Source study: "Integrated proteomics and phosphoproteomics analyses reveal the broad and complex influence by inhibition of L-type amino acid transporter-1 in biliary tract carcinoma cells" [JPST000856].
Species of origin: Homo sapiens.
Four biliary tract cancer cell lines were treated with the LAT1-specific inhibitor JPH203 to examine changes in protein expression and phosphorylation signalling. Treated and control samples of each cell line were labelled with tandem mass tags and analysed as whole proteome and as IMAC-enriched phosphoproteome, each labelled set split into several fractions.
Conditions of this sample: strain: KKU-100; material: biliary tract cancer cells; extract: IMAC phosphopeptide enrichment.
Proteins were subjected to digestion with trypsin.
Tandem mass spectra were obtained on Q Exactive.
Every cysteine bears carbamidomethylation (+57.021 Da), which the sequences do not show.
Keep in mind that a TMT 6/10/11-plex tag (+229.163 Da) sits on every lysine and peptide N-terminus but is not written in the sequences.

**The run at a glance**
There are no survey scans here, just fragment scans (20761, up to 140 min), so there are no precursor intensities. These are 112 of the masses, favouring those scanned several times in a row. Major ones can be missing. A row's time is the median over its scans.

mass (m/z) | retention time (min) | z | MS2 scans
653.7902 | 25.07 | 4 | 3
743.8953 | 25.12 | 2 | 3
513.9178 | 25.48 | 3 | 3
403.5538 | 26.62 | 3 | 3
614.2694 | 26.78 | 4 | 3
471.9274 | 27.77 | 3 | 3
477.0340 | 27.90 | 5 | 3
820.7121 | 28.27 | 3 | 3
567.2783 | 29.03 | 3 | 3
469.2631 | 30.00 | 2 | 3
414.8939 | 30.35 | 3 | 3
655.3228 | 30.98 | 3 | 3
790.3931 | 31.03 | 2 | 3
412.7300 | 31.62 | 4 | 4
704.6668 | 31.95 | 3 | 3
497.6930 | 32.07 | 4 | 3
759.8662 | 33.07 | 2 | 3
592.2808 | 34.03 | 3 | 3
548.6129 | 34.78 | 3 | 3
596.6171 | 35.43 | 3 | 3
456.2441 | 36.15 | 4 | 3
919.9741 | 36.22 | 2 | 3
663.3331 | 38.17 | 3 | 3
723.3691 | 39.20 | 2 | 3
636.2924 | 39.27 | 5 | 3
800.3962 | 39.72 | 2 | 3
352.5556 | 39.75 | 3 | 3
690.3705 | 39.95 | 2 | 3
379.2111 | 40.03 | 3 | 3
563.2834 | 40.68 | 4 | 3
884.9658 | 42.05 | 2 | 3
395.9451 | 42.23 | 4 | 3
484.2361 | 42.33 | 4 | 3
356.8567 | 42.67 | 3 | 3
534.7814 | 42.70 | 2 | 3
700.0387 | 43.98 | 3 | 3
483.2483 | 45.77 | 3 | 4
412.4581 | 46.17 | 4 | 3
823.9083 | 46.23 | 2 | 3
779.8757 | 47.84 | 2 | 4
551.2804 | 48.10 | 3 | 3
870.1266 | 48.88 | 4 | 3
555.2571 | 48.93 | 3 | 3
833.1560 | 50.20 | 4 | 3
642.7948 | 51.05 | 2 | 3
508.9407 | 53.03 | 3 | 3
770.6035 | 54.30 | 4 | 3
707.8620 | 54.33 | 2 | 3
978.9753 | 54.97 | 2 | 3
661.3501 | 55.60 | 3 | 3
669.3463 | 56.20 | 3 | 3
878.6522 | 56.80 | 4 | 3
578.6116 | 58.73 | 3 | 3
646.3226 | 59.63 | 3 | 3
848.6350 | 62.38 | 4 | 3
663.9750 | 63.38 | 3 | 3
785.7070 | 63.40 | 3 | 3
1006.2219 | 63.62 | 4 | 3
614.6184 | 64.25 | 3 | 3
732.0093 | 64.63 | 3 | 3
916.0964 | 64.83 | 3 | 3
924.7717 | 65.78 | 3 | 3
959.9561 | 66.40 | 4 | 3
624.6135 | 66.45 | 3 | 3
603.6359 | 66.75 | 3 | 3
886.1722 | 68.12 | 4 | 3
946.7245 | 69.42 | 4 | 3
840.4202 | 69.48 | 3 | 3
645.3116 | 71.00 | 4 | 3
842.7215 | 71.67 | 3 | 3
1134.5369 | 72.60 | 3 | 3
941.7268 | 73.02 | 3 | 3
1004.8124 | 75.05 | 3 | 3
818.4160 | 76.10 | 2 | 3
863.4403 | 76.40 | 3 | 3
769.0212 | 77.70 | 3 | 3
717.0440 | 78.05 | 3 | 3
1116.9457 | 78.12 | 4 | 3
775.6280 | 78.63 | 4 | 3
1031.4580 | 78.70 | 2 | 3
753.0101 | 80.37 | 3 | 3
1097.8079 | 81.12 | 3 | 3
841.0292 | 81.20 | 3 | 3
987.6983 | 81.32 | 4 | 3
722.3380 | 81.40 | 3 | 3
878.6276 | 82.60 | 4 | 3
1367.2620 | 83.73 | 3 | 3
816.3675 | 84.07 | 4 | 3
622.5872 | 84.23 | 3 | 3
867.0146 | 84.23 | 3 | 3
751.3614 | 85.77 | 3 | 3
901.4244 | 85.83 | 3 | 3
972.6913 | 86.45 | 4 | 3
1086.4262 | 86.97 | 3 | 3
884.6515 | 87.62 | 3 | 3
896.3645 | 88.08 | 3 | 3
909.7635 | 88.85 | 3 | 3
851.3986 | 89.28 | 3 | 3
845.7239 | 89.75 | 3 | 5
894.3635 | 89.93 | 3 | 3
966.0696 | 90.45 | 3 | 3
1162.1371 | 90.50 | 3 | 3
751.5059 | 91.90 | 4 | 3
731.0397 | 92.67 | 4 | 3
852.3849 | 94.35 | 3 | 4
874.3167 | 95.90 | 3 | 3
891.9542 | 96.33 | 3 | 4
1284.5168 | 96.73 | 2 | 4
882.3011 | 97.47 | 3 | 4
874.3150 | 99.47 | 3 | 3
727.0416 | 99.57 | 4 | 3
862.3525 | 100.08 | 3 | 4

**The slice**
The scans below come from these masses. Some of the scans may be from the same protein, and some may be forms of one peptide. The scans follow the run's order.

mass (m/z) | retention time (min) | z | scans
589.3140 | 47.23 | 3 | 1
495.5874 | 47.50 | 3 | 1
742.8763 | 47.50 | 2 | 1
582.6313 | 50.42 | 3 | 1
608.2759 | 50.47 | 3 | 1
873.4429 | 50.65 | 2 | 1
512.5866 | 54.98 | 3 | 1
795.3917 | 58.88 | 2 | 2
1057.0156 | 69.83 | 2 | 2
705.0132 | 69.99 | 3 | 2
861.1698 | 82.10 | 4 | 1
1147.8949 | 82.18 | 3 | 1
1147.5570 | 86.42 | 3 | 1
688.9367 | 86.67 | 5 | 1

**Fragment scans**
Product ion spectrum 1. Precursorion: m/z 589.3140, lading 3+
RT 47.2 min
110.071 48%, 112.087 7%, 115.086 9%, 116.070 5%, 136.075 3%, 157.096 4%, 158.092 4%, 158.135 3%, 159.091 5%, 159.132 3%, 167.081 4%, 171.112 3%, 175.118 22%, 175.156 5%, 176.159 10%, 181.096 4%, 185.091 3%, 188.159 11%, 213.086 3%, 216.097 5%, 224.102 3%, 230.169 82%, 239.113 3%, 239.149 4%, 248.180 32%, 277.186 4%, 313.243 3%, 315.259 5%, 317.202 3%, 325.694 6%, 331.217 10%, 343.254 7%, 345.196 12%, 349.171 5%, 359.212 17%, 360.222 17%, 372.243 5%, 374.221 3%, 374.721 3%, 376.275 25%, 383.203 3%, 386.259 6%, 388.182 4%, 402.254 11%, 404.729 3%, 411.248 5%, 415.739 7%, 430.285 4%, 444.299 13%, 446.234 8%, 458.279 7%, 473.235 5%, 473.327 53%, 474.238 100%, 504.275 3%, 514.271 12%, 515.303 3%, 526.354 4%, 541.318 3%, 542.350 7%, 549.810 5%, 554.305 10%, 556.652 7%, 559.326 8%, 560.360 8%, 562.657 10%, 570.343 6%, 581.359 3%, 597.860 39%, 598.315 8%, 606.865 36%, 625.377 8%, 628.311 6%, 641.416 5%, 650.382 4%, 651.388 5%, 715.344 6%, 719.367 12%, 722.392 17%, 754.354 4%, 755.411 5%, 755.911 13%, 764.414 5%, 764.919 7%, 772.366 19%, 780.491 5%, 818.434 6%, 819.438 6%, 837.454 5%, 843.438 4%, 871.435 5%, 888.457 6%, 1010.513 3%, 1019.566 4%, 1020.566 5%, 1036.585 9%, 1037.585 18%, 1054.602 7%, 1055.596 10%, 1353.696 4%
Peak assignments: 112.087 Imm-R-NH3, 230.169 intact tag, 331.217 a1, 359.212 b1, 376.275 y1, 473.327 y2, 474.238 b2, 514.271 b8++, 542.350 y3-H3PO4, 554.305 PGSGVR internal, 556.652 precursor-H3PO4+++, 597.860 y10-H3PO4++, 598.315 y9++, 628.311 b4, 641.416 y4-H3PO4, 715.344 b5, 754.354 b6-H2O, 772.366 b6, 843.438 a7, 871.435 b7, 1010.513 b8-NH3
Peptide: EDPGSGVRVS[Phospho]PK
Certainty: very strong
Source protein: Uncharacterized protein KIAA1671 (KIAA1671, Q9BY89)

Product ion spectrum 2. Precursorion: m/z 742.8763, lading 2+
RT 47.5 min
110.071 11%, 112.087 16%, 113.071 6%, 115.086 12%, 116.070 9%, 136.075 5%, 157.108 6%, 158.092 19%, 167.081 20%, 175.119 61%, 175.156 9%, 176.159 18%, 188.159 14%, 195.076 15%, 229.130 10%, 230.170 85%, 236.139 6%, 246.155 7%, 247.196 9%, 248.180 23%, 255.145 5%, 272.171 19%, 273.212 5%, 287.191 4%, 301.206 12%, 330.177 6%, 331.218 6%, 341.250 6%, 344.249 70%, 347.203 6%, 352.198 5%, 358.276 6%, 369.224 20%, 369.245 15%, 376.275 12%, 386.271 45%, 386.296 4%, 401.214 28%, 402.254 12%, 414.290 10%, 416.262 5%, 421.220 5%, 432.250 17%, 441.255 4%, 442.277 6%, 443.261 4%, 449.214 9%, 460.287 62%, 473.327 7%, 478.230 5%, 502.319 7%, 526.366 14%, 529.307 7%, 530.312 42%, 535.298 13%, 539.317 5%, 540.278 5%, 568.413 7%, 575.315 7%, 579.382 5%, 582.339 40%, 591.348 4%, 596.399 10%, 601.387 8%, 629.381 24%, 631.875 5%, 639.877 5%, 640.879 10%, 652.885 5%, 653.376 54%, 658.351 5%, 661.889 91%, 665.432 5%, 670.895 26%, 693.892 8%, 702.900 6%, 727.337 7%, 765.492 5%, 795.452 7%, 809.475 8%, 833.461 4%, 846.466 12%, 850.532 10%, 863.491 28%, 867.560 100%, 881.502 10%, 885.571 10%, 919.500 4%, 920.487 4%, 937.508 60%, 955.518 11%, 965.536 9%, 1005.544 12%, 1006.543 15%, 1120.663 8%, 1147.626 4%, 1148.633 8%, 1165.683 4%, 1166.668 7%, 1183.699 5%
Peak assignments: 112.087 Imm-R-NH3, 157.108 y1-H2O, 158.092 y1-NH3, 175.119 y1, 229.130 y2-NH3, 230.170 intact tag, 246.155 y2, 330.177 y3-NH3, 347.203 y3, 358.276 a1, 386.271 b1, 442.277 y4-H2O, 443.261 y4-NH3, 460.287 y4, 568.413 a3, 575.315 y5, 579.382 b3-NH3, 658.351 y6-CH4SO, 665.432 b4-H3PO4, 693.892 precursor-H3PO4++
Peptide: RPLS[Phospho]M[Oxidation]DLTAR
Certainty: very strong
Source protein: Uncharacterized protein KIAA1671 (KIAA1671, Q9BY89)

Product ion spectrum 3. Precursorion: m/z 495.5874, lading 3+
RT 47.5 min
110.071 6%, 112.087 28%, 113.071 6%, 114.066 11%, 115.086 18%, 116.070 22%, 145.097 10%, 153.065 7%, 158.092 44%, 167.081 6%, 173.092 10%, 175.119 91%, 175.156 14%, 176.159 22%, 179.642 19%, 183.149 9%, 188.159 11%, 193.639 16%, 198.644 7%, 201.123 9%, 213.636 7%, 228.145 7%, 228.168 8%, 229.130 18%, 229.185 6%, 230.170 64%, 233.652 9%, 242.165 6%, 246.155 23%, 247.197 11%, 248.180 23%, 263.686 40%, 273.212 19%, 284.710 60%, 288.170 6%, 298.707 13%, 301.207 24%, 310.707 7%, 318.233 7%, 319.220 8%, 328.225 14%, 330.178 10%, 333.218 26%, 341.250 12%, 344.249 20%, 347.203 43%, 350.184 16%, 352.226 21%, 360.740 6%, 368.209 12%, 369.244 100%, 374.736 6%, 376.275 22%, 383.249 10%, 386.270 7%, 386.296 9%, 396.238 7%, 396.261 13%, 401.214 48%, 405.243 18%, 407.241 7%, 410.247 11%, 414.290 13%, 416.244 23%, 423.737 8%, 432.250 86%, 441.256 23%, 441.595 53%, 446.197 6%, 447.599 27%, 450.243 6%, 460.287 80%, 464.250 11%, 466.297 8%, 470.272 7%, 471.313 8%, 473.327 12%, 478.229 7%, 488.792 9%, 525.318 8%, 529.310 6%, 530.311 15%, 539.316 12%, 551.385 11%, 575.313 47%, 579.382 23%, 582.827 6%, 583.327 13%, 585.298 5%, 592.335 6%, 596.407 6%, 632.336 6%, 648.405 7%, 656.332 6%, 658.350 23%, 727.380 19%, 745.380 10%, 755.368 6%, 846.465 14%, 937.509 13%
Same neutral mass as scan 2, in a different charge state and at about the same time. The peaks in common include scan 2's b1, y1, y2, y3, y4 and y5.
Peak assignments: 112.087 Imm-R-NH3, 158.092 y1-NH3, 175.119 y1, 193.639 b1++, 228.145 y2-H2O, 229.130 y2-NH3, 230.170 intact tag, 233.652 b2-NH3++, 242.165 b2++, 246.155 y2, 298.707 b3++, 330.178 y3-NH3, 333.218 b4-H3PO4++, 347.203 y3, 386.270 b1, 460.287 y4, 464.250 b6-H3PO4++, 466.297 b2-NH3, 575.313 y5, 579.382 b3-NH3, 596.407 b3, 658.350 y6-CH4SO
Peptide: RPLS[Phospho]M[Oxidation]DLTAR
Certainty: very strong
Source protein: Uncharacterized protein KIAA1671 (KIAA1671, Q9BY89)

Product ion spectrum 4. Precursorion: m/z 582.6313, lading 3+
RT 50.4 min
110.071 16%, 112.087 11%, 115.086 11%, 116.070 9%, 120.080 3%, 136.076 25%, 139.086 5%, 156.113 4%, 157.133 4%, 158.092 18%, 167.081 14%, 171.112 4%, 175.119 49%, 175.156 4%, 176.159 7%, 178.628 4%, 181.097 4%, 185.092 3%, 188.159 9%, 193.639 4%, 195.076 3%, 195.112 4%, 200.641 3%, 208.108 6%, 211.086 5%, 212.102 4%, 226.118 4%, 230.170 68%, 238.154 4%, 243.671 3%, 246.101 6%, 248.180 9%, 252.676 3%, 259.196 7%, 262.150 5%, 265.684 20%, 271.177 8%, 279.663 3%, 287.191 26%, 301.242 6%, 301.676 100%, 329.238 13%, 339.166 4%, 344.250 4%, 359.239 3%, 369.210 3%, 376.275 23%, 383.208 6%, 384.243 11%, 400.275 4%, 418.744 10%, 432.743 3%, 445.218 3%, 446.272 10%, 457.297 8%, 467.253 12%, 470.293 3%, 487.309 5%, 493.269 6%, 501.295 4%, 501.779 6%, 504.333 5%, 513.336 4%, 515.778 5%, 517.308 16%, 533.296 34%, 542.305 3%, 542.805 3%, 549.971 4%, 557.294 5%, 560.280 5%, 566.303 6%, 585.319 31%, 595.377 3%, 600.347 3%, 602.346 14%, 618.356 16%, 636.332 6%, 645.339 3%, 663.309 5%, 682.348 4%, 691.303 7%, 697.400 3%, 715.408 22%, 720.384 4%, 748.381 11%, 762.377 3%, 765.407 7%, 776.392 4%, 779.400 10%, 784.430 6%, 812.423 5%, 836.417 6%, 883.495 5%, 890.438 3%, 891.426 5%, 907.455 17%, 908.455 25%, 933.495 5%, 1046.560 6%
Peak assignments: 112.087 Imm-R-NH3, 136.076 Imm-Y, 158.092 y1-NH3, 175.119 y1, 193.639 b1++, 230.170 intact tag, 271.177 y2-NH3, 301.676 b3++, 359.239 y3, 383.208 b4++, 432.743 b5++, 446.272 y4, 467.253 b6-H3PO4++, 470.293 b2-NH3, 515.778 b7-H3PO4++, 517.308 y5, 549.971 precursor-H3PO4+++, 566.303 b8-H3PO4++, 585.319 b3-NH3, 600.347 y6-H2O, 602.346 b3, 618.356 y6, 645.339 b10-H3PO4++, 697.400 y7-H2O, 715.408 y7, 748.381 b4-NH3, 765.407 b4, 784.430 y8-H3PO4, 883.495 y9-H3PO4, 933.495 b6-H3PO4, 1046.560 y10-H3PO4
Peptide: RTDYVS[Phospho]PTASALR
Certainty: very strong
Source protein: Uncharacterized protein KIAA1671 (KIAA1671, Q9BY89)

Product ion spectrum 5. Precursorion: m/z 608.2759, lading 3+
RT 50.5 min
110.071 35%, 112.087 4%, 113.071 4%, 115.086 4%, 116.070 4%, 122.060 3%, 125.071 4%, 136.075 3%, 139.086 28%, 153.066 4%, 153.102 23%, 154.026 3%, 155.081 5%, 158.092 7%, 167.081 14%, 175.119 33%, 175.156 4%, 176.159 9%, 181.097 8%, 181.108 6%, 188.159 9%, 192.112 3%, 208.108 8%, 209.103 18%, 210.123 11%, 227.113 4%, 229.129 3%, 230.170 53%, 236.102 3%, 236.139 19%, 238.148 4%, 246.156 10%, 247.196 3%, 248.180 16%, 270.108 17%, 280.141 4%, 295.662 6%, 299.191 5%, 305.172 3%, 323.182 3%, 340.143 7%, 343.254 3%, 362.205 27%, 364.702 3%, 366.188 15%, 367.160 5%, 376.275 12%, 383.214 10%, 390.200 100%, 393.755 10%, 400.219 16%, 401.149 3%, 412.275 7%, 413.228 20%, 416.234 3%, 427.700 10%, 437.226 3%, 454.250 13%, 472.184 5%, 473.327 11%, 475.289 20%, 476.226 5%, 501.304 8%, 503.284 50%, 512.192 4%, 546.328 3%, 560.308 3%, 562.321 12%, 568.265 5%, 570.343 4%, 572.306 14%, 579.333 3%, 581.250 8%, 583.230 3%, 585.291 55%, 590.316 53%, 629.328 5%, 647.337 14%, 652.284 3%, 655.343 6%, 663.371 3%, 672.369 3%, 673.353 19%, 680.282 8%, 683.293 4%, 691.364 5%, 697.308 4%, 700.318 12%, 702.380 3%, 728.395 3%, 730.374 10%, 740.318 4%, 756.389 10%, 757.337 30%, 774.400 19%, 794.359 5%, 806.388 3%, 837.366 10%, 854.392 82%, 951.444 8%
Peak assignments: 110.071 Imm-H, 112.087 Imm-R-NH3, 155.081 PG internal, 158.092 y1-NH3, 175.119 y1, 181.108 AH-CO internal, 192.112 y3++, 209.103 AH internal, 229.129 y2-NH3, 230.170 intact tag, 246.156 y2, 270.108 PGD internal, 280.141 AHA internal, 340.143 MAH internal, 362.205 a1, 366.188 y3-NH3, 367.160 PPGD internal, 383.214 y3, 390.200 b1, 401.149 PGDM internal, 427.700 y8++, 437.226 y4-NH3, 454.250 y4, 472.184 PGDMA internal, 475.289 a2, 476.226 y9++, 503.284 b2, 562.321 a3, 568.265 y5-NH3, 572.306 b3-H2O, 585.291 y5, 590.316 b3, 663.371 a4, 673.353 b4-H2O, 683.293 y6-NH3, 691.364 b4, 700.318 y6, 740.318 y7-NH3, 757.337 y7, 774.400 b5-H3PO4, 837.366 y8-NH3, 854.392 y8, 951.444 y9
Peptide: CLSTT[Phospho]PPGDMAHAR
Certainty: very strong
Source protein: Uncharacterized protein KIAA1671 (KIAA1671, Q9BY89)

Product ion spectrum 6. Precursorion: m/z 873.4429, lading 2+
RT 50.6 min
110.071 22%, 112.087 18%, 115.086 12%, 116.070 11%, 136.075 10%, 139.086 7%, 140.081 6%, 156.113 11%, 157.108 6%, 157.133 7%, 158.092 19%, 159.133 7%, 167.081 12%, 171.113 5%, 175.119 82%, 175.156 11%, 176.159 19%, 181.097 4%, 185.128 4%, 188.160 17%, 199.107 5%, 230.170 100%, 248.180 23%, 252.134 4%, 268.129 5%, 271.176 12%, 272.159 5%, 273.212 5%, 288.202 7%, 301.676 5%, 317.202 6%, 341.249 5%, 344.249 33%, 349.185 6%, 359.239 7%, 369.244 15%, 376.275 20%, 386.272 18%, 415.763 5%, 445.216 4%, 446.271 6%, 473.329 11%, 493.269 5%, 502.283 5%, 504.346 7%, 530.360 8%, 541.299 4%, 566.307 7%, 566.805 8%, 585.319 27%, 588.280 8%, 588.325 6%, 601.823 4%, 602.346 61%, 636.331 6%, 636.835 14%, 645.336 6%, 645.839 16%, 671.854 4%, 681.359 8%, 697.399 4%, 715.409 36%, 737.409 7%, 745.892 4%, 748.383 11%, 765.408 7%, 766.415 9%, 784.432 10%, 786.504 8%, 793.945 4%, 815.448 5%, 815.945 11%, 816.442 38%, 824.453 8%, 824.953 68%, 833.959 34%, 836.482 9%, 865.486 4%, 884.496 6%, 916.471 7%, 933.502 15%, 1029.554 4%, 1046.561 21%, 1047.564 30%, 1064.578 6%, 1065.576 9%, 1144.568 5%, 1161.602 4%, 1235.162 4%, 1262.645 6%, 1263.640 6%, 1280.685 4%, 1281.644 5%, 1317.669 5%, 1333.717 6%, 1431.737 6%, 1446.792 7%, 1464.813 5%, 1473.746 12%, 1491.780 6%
Same neutral mass as scan 4, in a different charge state and at about the same time. The peaks in common include scan 4's b3, b4, y1, y3, y4 and y7.
Peak assignments: 112.087 Imm-R-NH3, 136.075 Imm-Y, 157.108 y1-H2O, 158.092 y1-NH3, 175.119 y1, 230.170 intact tag, 271.176 y2-NH3, 272.159 SAL internal, 288.202 y2, 359.239 y3, 386.272 b1, 446.271 y4, 541.299 PTASAL internal, 566.307 b8-H3PO4++, 566.805 b8-H3PO4++ isotope, 585.319 b3-NH3, 601.823 b9-H3PO4++, 602.346 b3, 645.336 b10-H3PO4++, 697.399 y7-H2O, 715.409 y7, 737.409 a4, 748.383 b4-NH3, 765.408 b4, 784.432 y8-H3PO4, 824.453 precursor-H3PO4++, 933.502 b6-H3PO4, 1046.561 y10-H3PO4, 1262.645 y12-H3PO4, 1263.640 y12-H3PO4 isotope
Peptide: RTDYVS[Phospho]PTASALR
Certainty: very strong
Source protein: Uncharacterized protein KIAA1671 (KIAA1671, Q9BY89)

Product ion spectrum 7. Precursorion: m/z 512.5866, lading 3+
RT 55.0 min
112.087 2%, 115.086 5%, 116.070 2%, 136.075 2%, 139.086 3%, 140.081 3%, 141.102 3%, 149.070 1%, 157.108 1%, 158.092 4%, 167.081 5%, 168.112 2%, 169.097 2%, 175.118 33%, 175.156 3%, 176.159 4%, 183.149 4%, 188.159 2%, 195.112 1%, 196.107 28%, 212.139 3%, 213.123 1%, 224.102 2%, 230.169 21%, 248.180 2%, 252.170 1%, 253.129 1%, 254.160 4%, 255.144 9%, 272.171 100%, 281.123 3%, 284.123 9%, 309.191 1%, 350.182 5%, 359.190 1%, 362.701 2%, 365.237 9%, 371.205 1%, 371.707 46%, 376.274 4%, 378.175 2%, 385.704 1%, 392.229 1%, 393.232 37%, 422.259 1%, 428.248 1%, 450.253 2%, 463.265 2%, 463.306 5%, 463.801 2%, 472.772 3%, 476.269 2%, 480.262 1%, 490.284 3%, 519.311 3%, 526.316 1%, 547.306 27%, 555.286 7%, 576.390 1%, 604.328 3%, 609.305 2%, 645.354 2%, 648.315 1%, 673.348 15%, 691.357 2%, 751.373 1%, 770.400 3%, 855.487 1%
Peak assignments: 112.087 Imm-R-NH3, 136.075 Imm-Y, 141.102 PA-CO internal, 157.108 y1-H2O, 158.092 y1-NH3, 169.097 PA internal, 175.118 y1, 230.169 intact tag, 254.160 y2-H2O, 255.144 y2-NH3, 272.171 y2, 284.123 PAD internal, 365.237 a1, 393.232 b1, 490.284 b2, 519.311 a3, 547.306 b3, 555.286 y5, 604.328 b4, 673.348 b5-H3PO4, 770.400 b6-H3PO4
Peptide: YPGGS[Phospho]PIPADPR
Certainty: very strong
Source protein: Uncharacterized protein KIAA1671 (KIAA1671, Q9BY89)

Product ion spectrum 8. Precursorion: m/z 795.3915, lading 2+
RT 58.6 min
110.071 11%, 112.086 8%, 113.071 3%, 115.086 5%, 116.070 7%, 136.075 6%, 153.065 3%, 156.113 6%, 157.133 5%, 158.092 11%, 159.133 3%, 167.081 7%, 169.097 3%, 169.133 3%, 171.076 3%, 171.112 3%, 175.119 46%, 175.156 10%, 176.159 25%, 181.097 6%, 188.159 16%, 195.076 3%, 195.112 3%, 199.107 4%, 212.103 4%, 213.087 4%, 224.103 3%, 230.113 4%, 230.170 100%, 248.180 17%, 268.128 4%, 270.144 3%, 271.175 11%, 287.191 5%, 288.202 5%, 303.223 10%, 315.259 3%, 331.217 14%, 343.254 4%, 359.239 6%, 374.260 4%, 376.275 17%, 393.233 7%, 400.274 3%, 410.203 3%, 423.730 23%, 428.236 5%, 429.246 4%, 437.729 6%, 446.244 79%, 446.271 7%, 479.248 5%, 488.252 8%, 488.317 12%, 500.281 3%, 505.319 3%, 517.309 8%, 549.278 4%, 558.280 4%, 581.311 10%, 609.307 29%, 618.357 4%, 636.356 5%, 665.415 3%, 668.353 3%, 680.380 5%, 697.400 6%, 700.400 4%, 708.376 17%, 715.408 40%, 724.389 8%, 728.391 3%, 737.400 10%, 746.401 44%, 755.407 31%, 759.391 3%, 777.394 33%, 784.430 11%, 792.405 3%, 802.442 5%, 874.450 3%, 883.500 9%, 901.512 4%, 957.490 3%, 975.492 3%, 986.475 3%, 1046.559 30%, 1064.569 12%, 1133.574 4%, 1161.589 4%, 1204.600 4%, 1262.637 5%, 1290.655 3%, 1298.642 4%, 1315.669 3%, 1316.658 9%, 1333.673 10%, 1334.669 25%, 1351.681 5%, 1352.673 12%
Compared with scan 6, the neutral mass is about 156.10 Da lighter. Recurring here: scan 6's y1, y2, y3, y4 and y7. Moved by the same mass: that scan's b3 to 446.244 (b2 here), b4 to 609.307 (b3 here).
Peak assignments: 112.086 Imm-R-NH3, 136.075 Imm-Y, 158.092 y1-NH3, 171.112 PT-CO internal, 175.119 y1, 181.097 PT-H2O internal, 199.107 PT internal, 212.103 ASA-H2O internal, 230.113 ASA internal, 230.170 intact tag, 270.144 PTA internal, 271.175 y2-NH3, 288.202 y2, 303.223 a1, 331.217 b1, 359.239 y3, 428.236 b2-H2O, 429.246 y4-NH3, 446.244 b2, 446.271 y4, 500.281 y5-NH3, 517.309 y5, 581.311 a3, 609.307 b3, 618.357 y6, 680.380 a4, 697.400 y7-H2O, 708.376 b4, 715.408 y7, 746.401 precursor-H3PO4++, 777.394 b5-H3PO4, 784.430 y8-H3PO4, 874.450 b6-H3PO4, 883.500 y9-H3PO4, 975.492 b7-H3PO4, 1046.559 y10-H3PO4, 1133.574 b9-H3PO4, 1161.589 y11-H3PO4, 1204.600 b10-H3PO4
Peptide: TDYVS[Phospho]PTASALR
Certainty: very strong
Source protein: Uncharacterized protein KIAA1671 (KIAA1671, Q9BY89)

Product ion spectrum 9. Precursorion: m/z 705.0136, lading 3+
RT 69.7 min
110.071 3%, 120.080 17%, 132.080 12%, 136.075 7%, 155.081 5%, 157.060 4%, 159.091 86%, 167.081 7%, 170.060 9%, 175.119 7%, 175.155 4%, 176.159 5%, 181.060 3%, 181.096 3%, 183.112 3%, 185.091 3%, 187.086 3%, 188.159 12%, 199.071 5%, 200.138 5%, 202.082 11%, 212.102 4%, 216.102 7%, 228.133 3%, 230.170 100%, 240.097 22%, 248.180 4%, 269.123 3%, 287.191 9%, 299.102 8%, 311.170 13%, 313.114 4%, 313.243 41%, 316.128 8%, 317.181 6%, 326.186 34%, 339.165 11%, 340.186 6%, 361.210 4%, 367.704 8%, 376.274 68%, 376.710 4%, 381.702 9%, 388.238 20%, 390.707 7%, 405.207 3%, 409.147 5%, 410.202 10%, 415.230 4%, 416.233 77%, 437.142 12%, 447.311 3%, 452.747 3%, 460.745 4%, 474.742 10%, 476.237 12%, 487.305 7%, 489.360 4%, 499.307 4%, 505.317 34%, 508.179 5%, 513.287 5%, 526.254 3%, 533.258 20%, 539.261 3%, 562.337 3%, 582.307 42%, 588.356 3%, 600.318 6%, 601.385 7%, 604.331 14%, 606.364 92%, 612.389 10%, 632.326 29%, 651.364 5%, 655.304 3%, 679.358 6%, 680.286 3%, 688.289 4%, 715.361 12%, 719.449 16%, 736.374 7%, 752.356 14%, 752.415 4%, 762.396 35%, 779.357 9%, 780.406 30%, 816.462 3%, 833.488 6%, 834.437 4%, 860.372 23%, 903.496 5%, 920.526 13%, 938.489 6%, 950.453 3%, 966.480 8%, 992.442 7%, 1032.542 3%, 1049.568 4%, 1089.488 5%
Peak assignments: 159.091 Imm-W, 200.138 NI-CO internal, 202.082 SN internal, 228.133 NI internal, 230.170 intact tag, 287.191 b1, 316.128 WE internal, 376.274 y1, 388.238 a2, 416.233 b2, 487.305 y2-H2O, 505.317 y2, 513.287 b3, 582.307 b4-H3PO4, 588.356 y3-H2O, 606.364 y3, 679.358 b5-H3PO4, 680.286 b4, 719.449 y4, 780.406 b6-H3PO4, 816.462 y5-NH3, 833.488 y5, 860.372 b6-H2O, 903.496 y6-NH3, 920.526 y6, 966.480 b7-H3PO4, 1032.542 y7-NH3, 1049.568 y7
Peptide: GEPS[Phospho]PTWESNITEK
Certainty: very strong
Source protein: Histone-lysine N-methyltransferase SETD5 (SETD5, Q9C0A6)

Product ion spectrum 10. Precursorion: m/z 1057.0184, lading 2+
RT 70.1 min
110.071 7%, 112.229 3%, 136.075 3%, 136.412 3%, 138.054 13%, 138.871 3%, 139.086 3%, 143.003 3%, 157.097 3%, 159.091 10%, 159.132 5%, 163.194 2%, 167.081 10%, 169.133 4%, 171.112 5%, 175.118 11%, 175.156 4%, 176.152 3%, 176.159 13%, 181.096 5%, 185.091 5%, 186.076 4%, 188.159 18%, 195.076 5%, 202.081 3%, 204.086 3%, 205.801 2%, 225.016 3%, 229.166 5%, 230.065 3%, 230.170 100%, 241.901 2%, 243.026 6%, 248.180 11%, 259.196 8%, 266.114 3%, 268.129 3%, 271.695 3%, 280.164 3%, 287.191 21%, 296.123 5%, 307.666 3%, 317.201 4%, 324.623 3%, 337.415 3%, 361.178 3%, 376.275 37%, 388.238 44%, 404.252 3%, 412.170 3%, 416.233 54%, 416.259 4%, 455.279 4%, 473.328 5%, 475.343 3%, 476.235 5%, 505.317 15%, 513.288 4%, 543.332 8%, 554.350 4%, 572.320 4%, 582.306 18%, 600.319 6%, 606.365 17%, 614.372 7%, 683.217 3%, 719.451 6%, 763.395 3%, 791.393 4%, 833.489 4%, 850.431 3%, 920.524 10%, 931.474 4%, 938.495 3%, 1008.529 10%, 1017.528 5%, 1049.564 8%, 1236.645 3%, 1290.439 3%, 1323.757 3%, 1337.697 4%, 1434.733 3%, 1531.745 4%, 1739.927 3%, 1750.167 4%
The same neutral mass as scan 9, in a different charge state and at about the same time. A modification may sit on another residue here, which would move the fragments between the two sites. The peaks in common include scan 9's b3, y1, y2, y3, y4, y5, y6 and y7.
Peak assignments: 159.091 Imm-W, 230.170 intact tag, 259.196 a1, 287.191 b1, 376.275 y1, 388.238 a2, 416.233 b2, 505.317 y2, 513.288 b3, 572.320 a4, 582.306 b4-H2O, 600.319 b4, 606.365 y3, 719.451 y4, 833.489 y5, 920.524 y6, 1049.564 y7
Peptide: GEPSPT[Phospho]WESNITEK
Certainty: moderate
Alternative assignments: GEPS[Phospho]PTWESNITEK (very weak)
Source protein: Histone-lysine N-methyltransferase SETD5 (SETD5, Q9C0A6)

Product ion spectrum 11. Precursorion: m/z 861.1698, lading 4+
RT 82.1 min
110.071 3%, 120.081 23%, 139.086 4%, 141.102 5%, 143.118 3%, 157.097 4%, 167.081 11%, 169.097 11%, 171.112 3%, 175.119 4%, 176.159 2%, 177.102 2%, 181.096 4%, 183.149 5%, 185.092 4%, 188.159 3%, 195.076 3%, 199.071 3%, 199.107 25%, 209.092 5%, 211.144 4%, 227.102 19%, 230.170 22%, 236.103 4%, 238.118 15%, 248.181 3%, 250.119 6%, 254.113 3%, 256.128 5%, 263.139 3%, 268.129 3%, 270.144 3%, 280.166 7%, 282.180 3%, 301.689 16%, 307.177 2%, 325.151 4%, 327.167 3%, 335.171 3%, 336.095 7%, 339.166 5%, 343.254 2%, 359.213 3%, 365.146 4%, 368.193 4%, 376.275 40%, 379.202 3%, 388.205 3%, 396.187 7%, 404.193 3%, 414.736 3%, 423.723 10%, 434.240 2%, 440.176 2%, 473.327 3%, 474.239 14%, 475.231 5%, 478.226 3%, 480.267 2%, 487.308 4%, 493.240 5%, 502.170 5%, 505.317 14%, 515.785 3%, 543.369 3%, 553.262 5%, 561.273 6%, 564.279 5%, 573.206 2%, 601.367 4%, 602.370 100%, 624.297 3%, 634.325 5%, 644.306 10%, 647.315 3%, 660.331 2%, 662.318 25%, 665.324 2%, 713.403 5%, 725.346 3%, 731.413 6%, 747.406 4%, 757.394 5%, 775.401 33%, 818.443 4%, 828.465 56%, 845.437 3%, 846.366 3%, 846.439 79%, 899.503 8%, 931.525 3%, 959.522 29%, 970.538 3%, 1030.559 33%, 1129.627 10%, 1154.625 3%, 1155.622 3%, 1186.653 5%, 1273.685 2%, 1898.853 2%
Peak assignments: 141.102 PA-CO internal, 143.118 AV-CO internal, 157.097 VG internal, 167.081 SP-H2O internal, 169.097 PA internal, 171.112 AV internal, 183.149 PL-CO internal, 185.092 SP internal, 199.107 PE-CO internal, 209.092 PE-H2O internal, 211.144 PL internal, 227.102 PE internal, 230.170 intact tag, 238.118 PAS-H2O internal, 256.128 PAS internal, 282.180 PLA internal, 301.689 y3++, 327.167 PSAA internal, 359.213 b1, 376.275 y1, 414.736 y5++, 474.239 b2, 487.308 y2-H2O, 505.317 y2, 553.262 PSAAPE internal, 561.273 b3, 602.370 y3, 634.325 a4, 644.306 b4-H2O, 662.318 b4, 713.403 y4-H2O, 731.413 y4, 747.406 a5, 757.394 b5-H2O, 775.401 b5, 818.443 a6, 828.465 y5, 846.439 b6, 899.503 y6, 931.525 a7, 959.522 b7, 970.538 y7, 1030.559 b8, 1129.627 b9, 1154.625 y9, 1155.622 y9 isotope, 1186.653 b10, 1273.685 b11
Peptide: EDSTLALAVGSES[Phospho]PLAT[Phospho]PASPSAAPEPEK picked at isotope +1
Certainty: weak
Alternative assignments: EDSTLALAVGSES[Phospho]PLATPAS[Phospho]PSAAPEPEK picked at isotope +1 (very weak); EDSTLALAVGSESPLAT[Phospho]PAS[Phospho]PSAAPEPEK picked at isotope +1 (very weak)
Source protein: Uncharacterized protein KIAA1671 (KIAA1671, Q9BY89)

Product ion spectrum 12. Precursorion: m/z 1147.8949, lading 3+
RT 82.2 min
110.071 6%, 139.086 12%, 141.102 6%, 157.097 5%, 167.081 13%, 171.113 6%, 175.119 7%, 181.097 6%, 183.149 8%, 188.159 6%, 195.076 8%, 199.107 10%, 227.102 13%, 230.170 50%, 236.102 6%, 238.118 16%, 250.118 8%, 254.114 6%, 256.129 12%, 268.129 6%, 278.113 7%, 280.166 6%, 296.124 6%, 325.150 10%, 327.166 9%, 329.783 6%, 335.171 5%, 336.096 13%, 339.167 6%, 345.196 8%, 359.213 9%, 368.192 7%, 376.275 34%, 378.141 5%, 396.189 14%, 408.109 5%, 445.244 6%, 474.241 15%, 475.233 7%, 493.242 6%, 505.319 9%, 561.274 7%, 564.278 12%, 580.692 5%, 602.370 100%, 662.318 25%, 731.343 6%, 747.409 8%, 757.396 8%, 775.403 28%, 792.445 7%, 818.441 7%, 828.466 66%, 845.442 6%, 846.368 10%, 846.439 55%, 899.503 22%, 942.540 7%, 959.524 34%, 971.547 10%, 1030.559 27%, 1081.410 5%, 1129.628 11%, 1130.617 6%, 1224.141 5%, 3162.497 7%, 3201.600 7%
Peak assignments: 157.097 VG internal, 171.113 AV internal, 199.107 PE-CO internal, 227.102 PE internal, 230.170 intact tag, 238.118 PAS-H2O internal, 256.129 PAS internal, 327.166 PSAA internal, 359.213 b1, 376.275 y1, 378.141 S[Phospho]PL internal, 474.241 b2, 505.319 y2, 561.274 b3, 602.370 y3, 662.318 b4, 747.409 a5, 757.396 b5-H2O, 775.403 b5, 818.441 a6, 828.466 y5, 846.439 b6, 899.503 y6, 959.524 b7, 1030.559 b8, 1129.628 b9
Peptide: EDSTLALAVGSES[Phospho]PLAT[Phospho]PASPSAAPEPEK picked at isotope +1
Certainty: very weak
Alternative assignments: EDSTLALAVGSES[Phospho]PLATPAS[Phospho]PSAAPEPEK picked at isotope +1 (very weak); EDSTLALAVGS[Phospho]ES[Phospho]PLATPASPSAAPEPEK picked at isotope +1 (very weak); EDSTLALAVGSESPLAT[Phospho]PAS[Phospho]PSAAPEPEK picked at isotope +1 (very weak)
Source protein: Uncharacterized protein KIAA1671 (KIAA1671, Q9BY89), if the peptide is right

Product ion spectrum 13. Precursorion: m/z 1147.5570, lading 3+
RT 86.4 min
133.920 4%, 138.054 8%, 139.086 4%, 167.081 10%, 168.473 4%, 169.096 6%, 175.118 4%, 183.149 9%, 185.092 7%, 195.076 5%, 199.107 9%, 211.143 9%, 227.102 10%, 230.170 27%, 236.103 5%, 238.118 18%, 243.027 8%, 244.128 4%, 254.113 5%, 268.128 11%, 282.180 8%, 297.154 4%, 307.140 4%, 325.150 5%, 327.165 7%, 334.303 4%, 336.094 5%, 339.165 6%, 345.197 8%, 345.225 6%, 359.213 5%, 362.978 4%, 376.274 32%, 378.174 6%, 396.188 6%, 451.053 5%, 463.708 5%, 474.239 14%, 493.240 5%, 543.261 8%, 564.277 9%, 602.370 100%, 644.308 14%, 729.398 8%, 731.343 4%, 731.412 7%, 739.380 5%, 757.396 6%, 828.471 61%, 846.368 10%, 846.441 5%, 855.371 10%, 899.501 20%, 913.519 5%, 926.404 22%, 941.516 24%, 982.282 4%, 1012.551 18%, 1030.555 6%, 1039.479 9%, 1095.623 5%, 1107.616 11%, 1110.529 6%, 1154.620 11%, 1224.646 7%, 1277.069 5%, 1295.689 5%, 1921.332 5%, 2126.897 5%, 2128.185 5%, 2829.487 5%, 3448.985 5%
Peak assignments: 167.081 SP-H2O internal, 169.096 PA internal, 183.149 PL-CO internal, 185.092 SP internal, 199.107 TP internal, 211.143 PL internal, 227.102 PE internal, 230.170 intact tag, 244.128 VGS internal, 282.180 PLA internal, 327.165 PSAA internal, 359.213 b1, 376.274 y1, 474.239 b2, 543.261 b3-H3PO4, 602.370 y3, 644.308 b4-H3PO4, 731.412 y4, 757.396 b5-H3PO4, 828.471 y5, 855.371 b5, 899.501 y6, 926.404 b6, 941.516 b7-H3PO4, 1012.551 b8-H3PO4, 1039.479 b7, 1110.529 b8, 1154.620 y9, 1224.646 y10-NH3
Peptide: EDS[Phospho]TLALAVGSES[Phospho]PLATPASPSAAPEPEK
Certainty: very weak
Alternative assignments: EDS[Phospho]TLALAVGSESPLAT[Phospho]PASPSAAPEPEK (very weak); EDST[Phospho]LALAVGSES[Phospho]PLATPASPSAAPEPEK (very weak); EDS[Phospho]TLALAVGSESPLATPAS[Phospho]PSAAPEPEK (very weak)
Source protein: Uncharacterized protein KIAA1671 (KIAA1671, Q9BY89), if the peptide is right

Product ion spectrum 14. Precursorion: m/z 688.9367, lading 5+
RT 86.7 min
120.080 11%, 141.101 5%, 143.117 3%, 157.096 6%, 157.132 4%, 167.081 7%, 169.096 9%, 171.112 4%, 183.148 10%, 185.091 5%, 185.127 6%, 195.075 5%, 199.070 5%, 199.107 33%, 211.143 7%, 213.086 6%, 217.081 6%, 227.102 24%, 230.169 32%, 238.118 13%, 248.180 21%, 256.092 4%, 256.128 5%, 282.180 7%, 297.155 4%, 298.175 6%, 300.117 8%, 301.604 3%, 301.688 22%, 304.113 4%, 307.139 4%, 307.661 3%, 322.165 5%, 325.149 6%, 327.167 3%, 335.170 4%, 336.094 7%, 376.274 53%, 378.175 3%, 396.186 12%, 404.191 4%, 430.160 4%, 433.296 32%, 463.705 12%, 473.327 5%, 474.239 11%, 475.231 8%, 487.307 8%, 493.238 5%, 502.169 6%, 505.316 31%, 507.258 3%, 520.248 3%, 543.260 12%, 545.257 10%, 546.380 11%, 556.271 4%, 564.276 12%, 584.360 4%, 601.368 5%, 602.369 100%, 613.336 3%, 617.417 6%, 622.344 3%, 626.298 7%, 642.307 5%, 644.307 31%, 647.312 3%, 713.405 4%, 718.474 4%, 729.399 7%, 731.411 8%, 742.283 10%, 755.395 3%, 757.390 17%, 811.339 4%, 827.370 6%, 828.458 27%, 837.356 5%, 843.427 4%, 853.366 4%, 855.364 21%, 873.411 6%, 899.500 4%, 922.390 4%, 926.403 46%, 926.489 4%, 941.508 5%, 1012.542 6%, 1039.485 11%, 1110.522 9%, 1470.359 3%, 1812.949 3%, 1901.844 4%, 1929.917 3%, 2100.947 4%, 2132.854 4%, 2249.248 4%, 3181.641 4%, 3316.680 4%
Peak assignments: 141.101 PA-CO internal, 143.117 AV-CO internal, 157.096 VG internal, 157.132 LA-CO internal, 167.081 SP-H2O internal, 169.096 PA internal, 171.112 AV internal, 183.148 PL-CO internal, 185.091 SP internal, 185.127 LA internal, 199.070 SE-H2O internal, 199.107 TP internal, 211.143 PL internal, 217.081 SE internal, 227.102 PE internal, 230.169 intact tag, 238.118 PAS-H2O internal, 256.128 PAS internal, 282.180 PLA internal, 301.688 y3++, 327.167 PSAA internal, 376.274 y1, 474.239 b2, 487.307 y2-H2O, 505.316 y2, 543.260 b3-H3PO4, 584.360 y3-H2O, 602.369 y3, 644.307 b4-H3PO4, 713.405 y4-H2O, 731.411 y4, 742.283 b4, 757.390 b5-H3PO4, 827.370 a5, 828.458 y5, 837.356 b5-H2O, 855.364 b5, 899.500 y6, 926.403 b6, 941.508 b7-H3PO4, 1012.542 b8-H3PO4, 1039.485 b7, 1110.522 b8
Peptide: EDS[Phospho]TLALAVGSES[Phospho]PLATPASPSAAPEPEK
Certainty: weak
Alternative assignments: EDS[Phospho]TLALAVGSESPLAT[Phospho]PASPSAAPEPEK (very weak); EDS[Phospho]TLALAVGSESPLATPAS[Phospho]PSAAPEPEK (very weak); EDS[Phospho]TLALAVGS[Phospho]ESPLATPASPSAAPEPEK (very weak)
Source protein: Uncharacterized protein KIAA1671 (KIAA1671, Q9BY89)

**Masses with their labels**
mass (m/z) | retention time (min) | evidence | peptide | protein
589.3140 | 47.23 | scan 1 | EDPGSGVRVS[Phospho]PK | KIAA1671
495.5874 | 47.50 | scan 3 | RPLS[Phospho]M[Oxidation]DLTAR | KIAA1671
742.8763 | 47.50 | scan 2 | RPLS[Phospho]M[Oxidation]DLTAR | KIAA1671
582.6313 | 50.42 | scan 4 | RTDYVS[Phospho]PTASALR | KIAA1671
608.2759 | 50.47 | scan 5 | CLSTT[Phospho]PPGDMAHAR | KIAA1671
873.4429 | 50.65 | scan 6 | RTDYVS[Phospho]PTASALR | KIAA1671
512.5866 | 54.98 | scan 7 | YPGGS[Phospho]PIPADPR | KIAA1671
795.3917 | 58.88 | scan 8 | TDYVS[Phospho]PTASALR | KIAA1671
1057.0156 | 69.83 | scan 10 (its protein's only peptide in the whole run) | GEPSPT[Phospho]WESNITEK (site uncertain) | SETD5 (rests on one peptide)
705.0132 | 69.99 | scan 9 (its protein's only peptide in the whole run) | GEPS[Phospho]PTWESNITEK | SETD5 (rests on one peptide)
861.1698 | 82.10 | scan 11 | EDSTLALAVGSES[Phospho]PLAT[Phospho]PASPSAAPEPEK picked at isotope +1 (site uncertain) | KIAA1671
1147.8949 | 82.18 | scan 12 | EDSTLALAVGSES[Phospho]PLAT[Phospho]PASPSAAPEPEK picked at isotope +1 (only a guess) | KIAA1671, if the peptide is right
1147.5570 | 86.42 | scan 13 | EDS[Phospho]TLALAVGSES[Phospho]PLATPASPSAAPEPEK (only a guess) | KIAA1671, if the peptide is right
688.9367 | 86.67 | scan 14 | EDS[Phospho]TLALAVGSES[Phospho]PLATPASPSAAPEPEK (site uncertain) | KIAA1671

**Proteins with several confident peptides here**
- Scans 1, 2, 3, 4, 5, 6, 7, 8, 11 and 14: 7 peptides of Uncharacterized protein KIAA1671 (KIAA1671, Q9BY89). These scans cover residues 281-290, 446-474, 631-644, 976-988, 1308-1319 and 1354-1365 of its 1806 residues. Scans 12 and 13 may belong here too.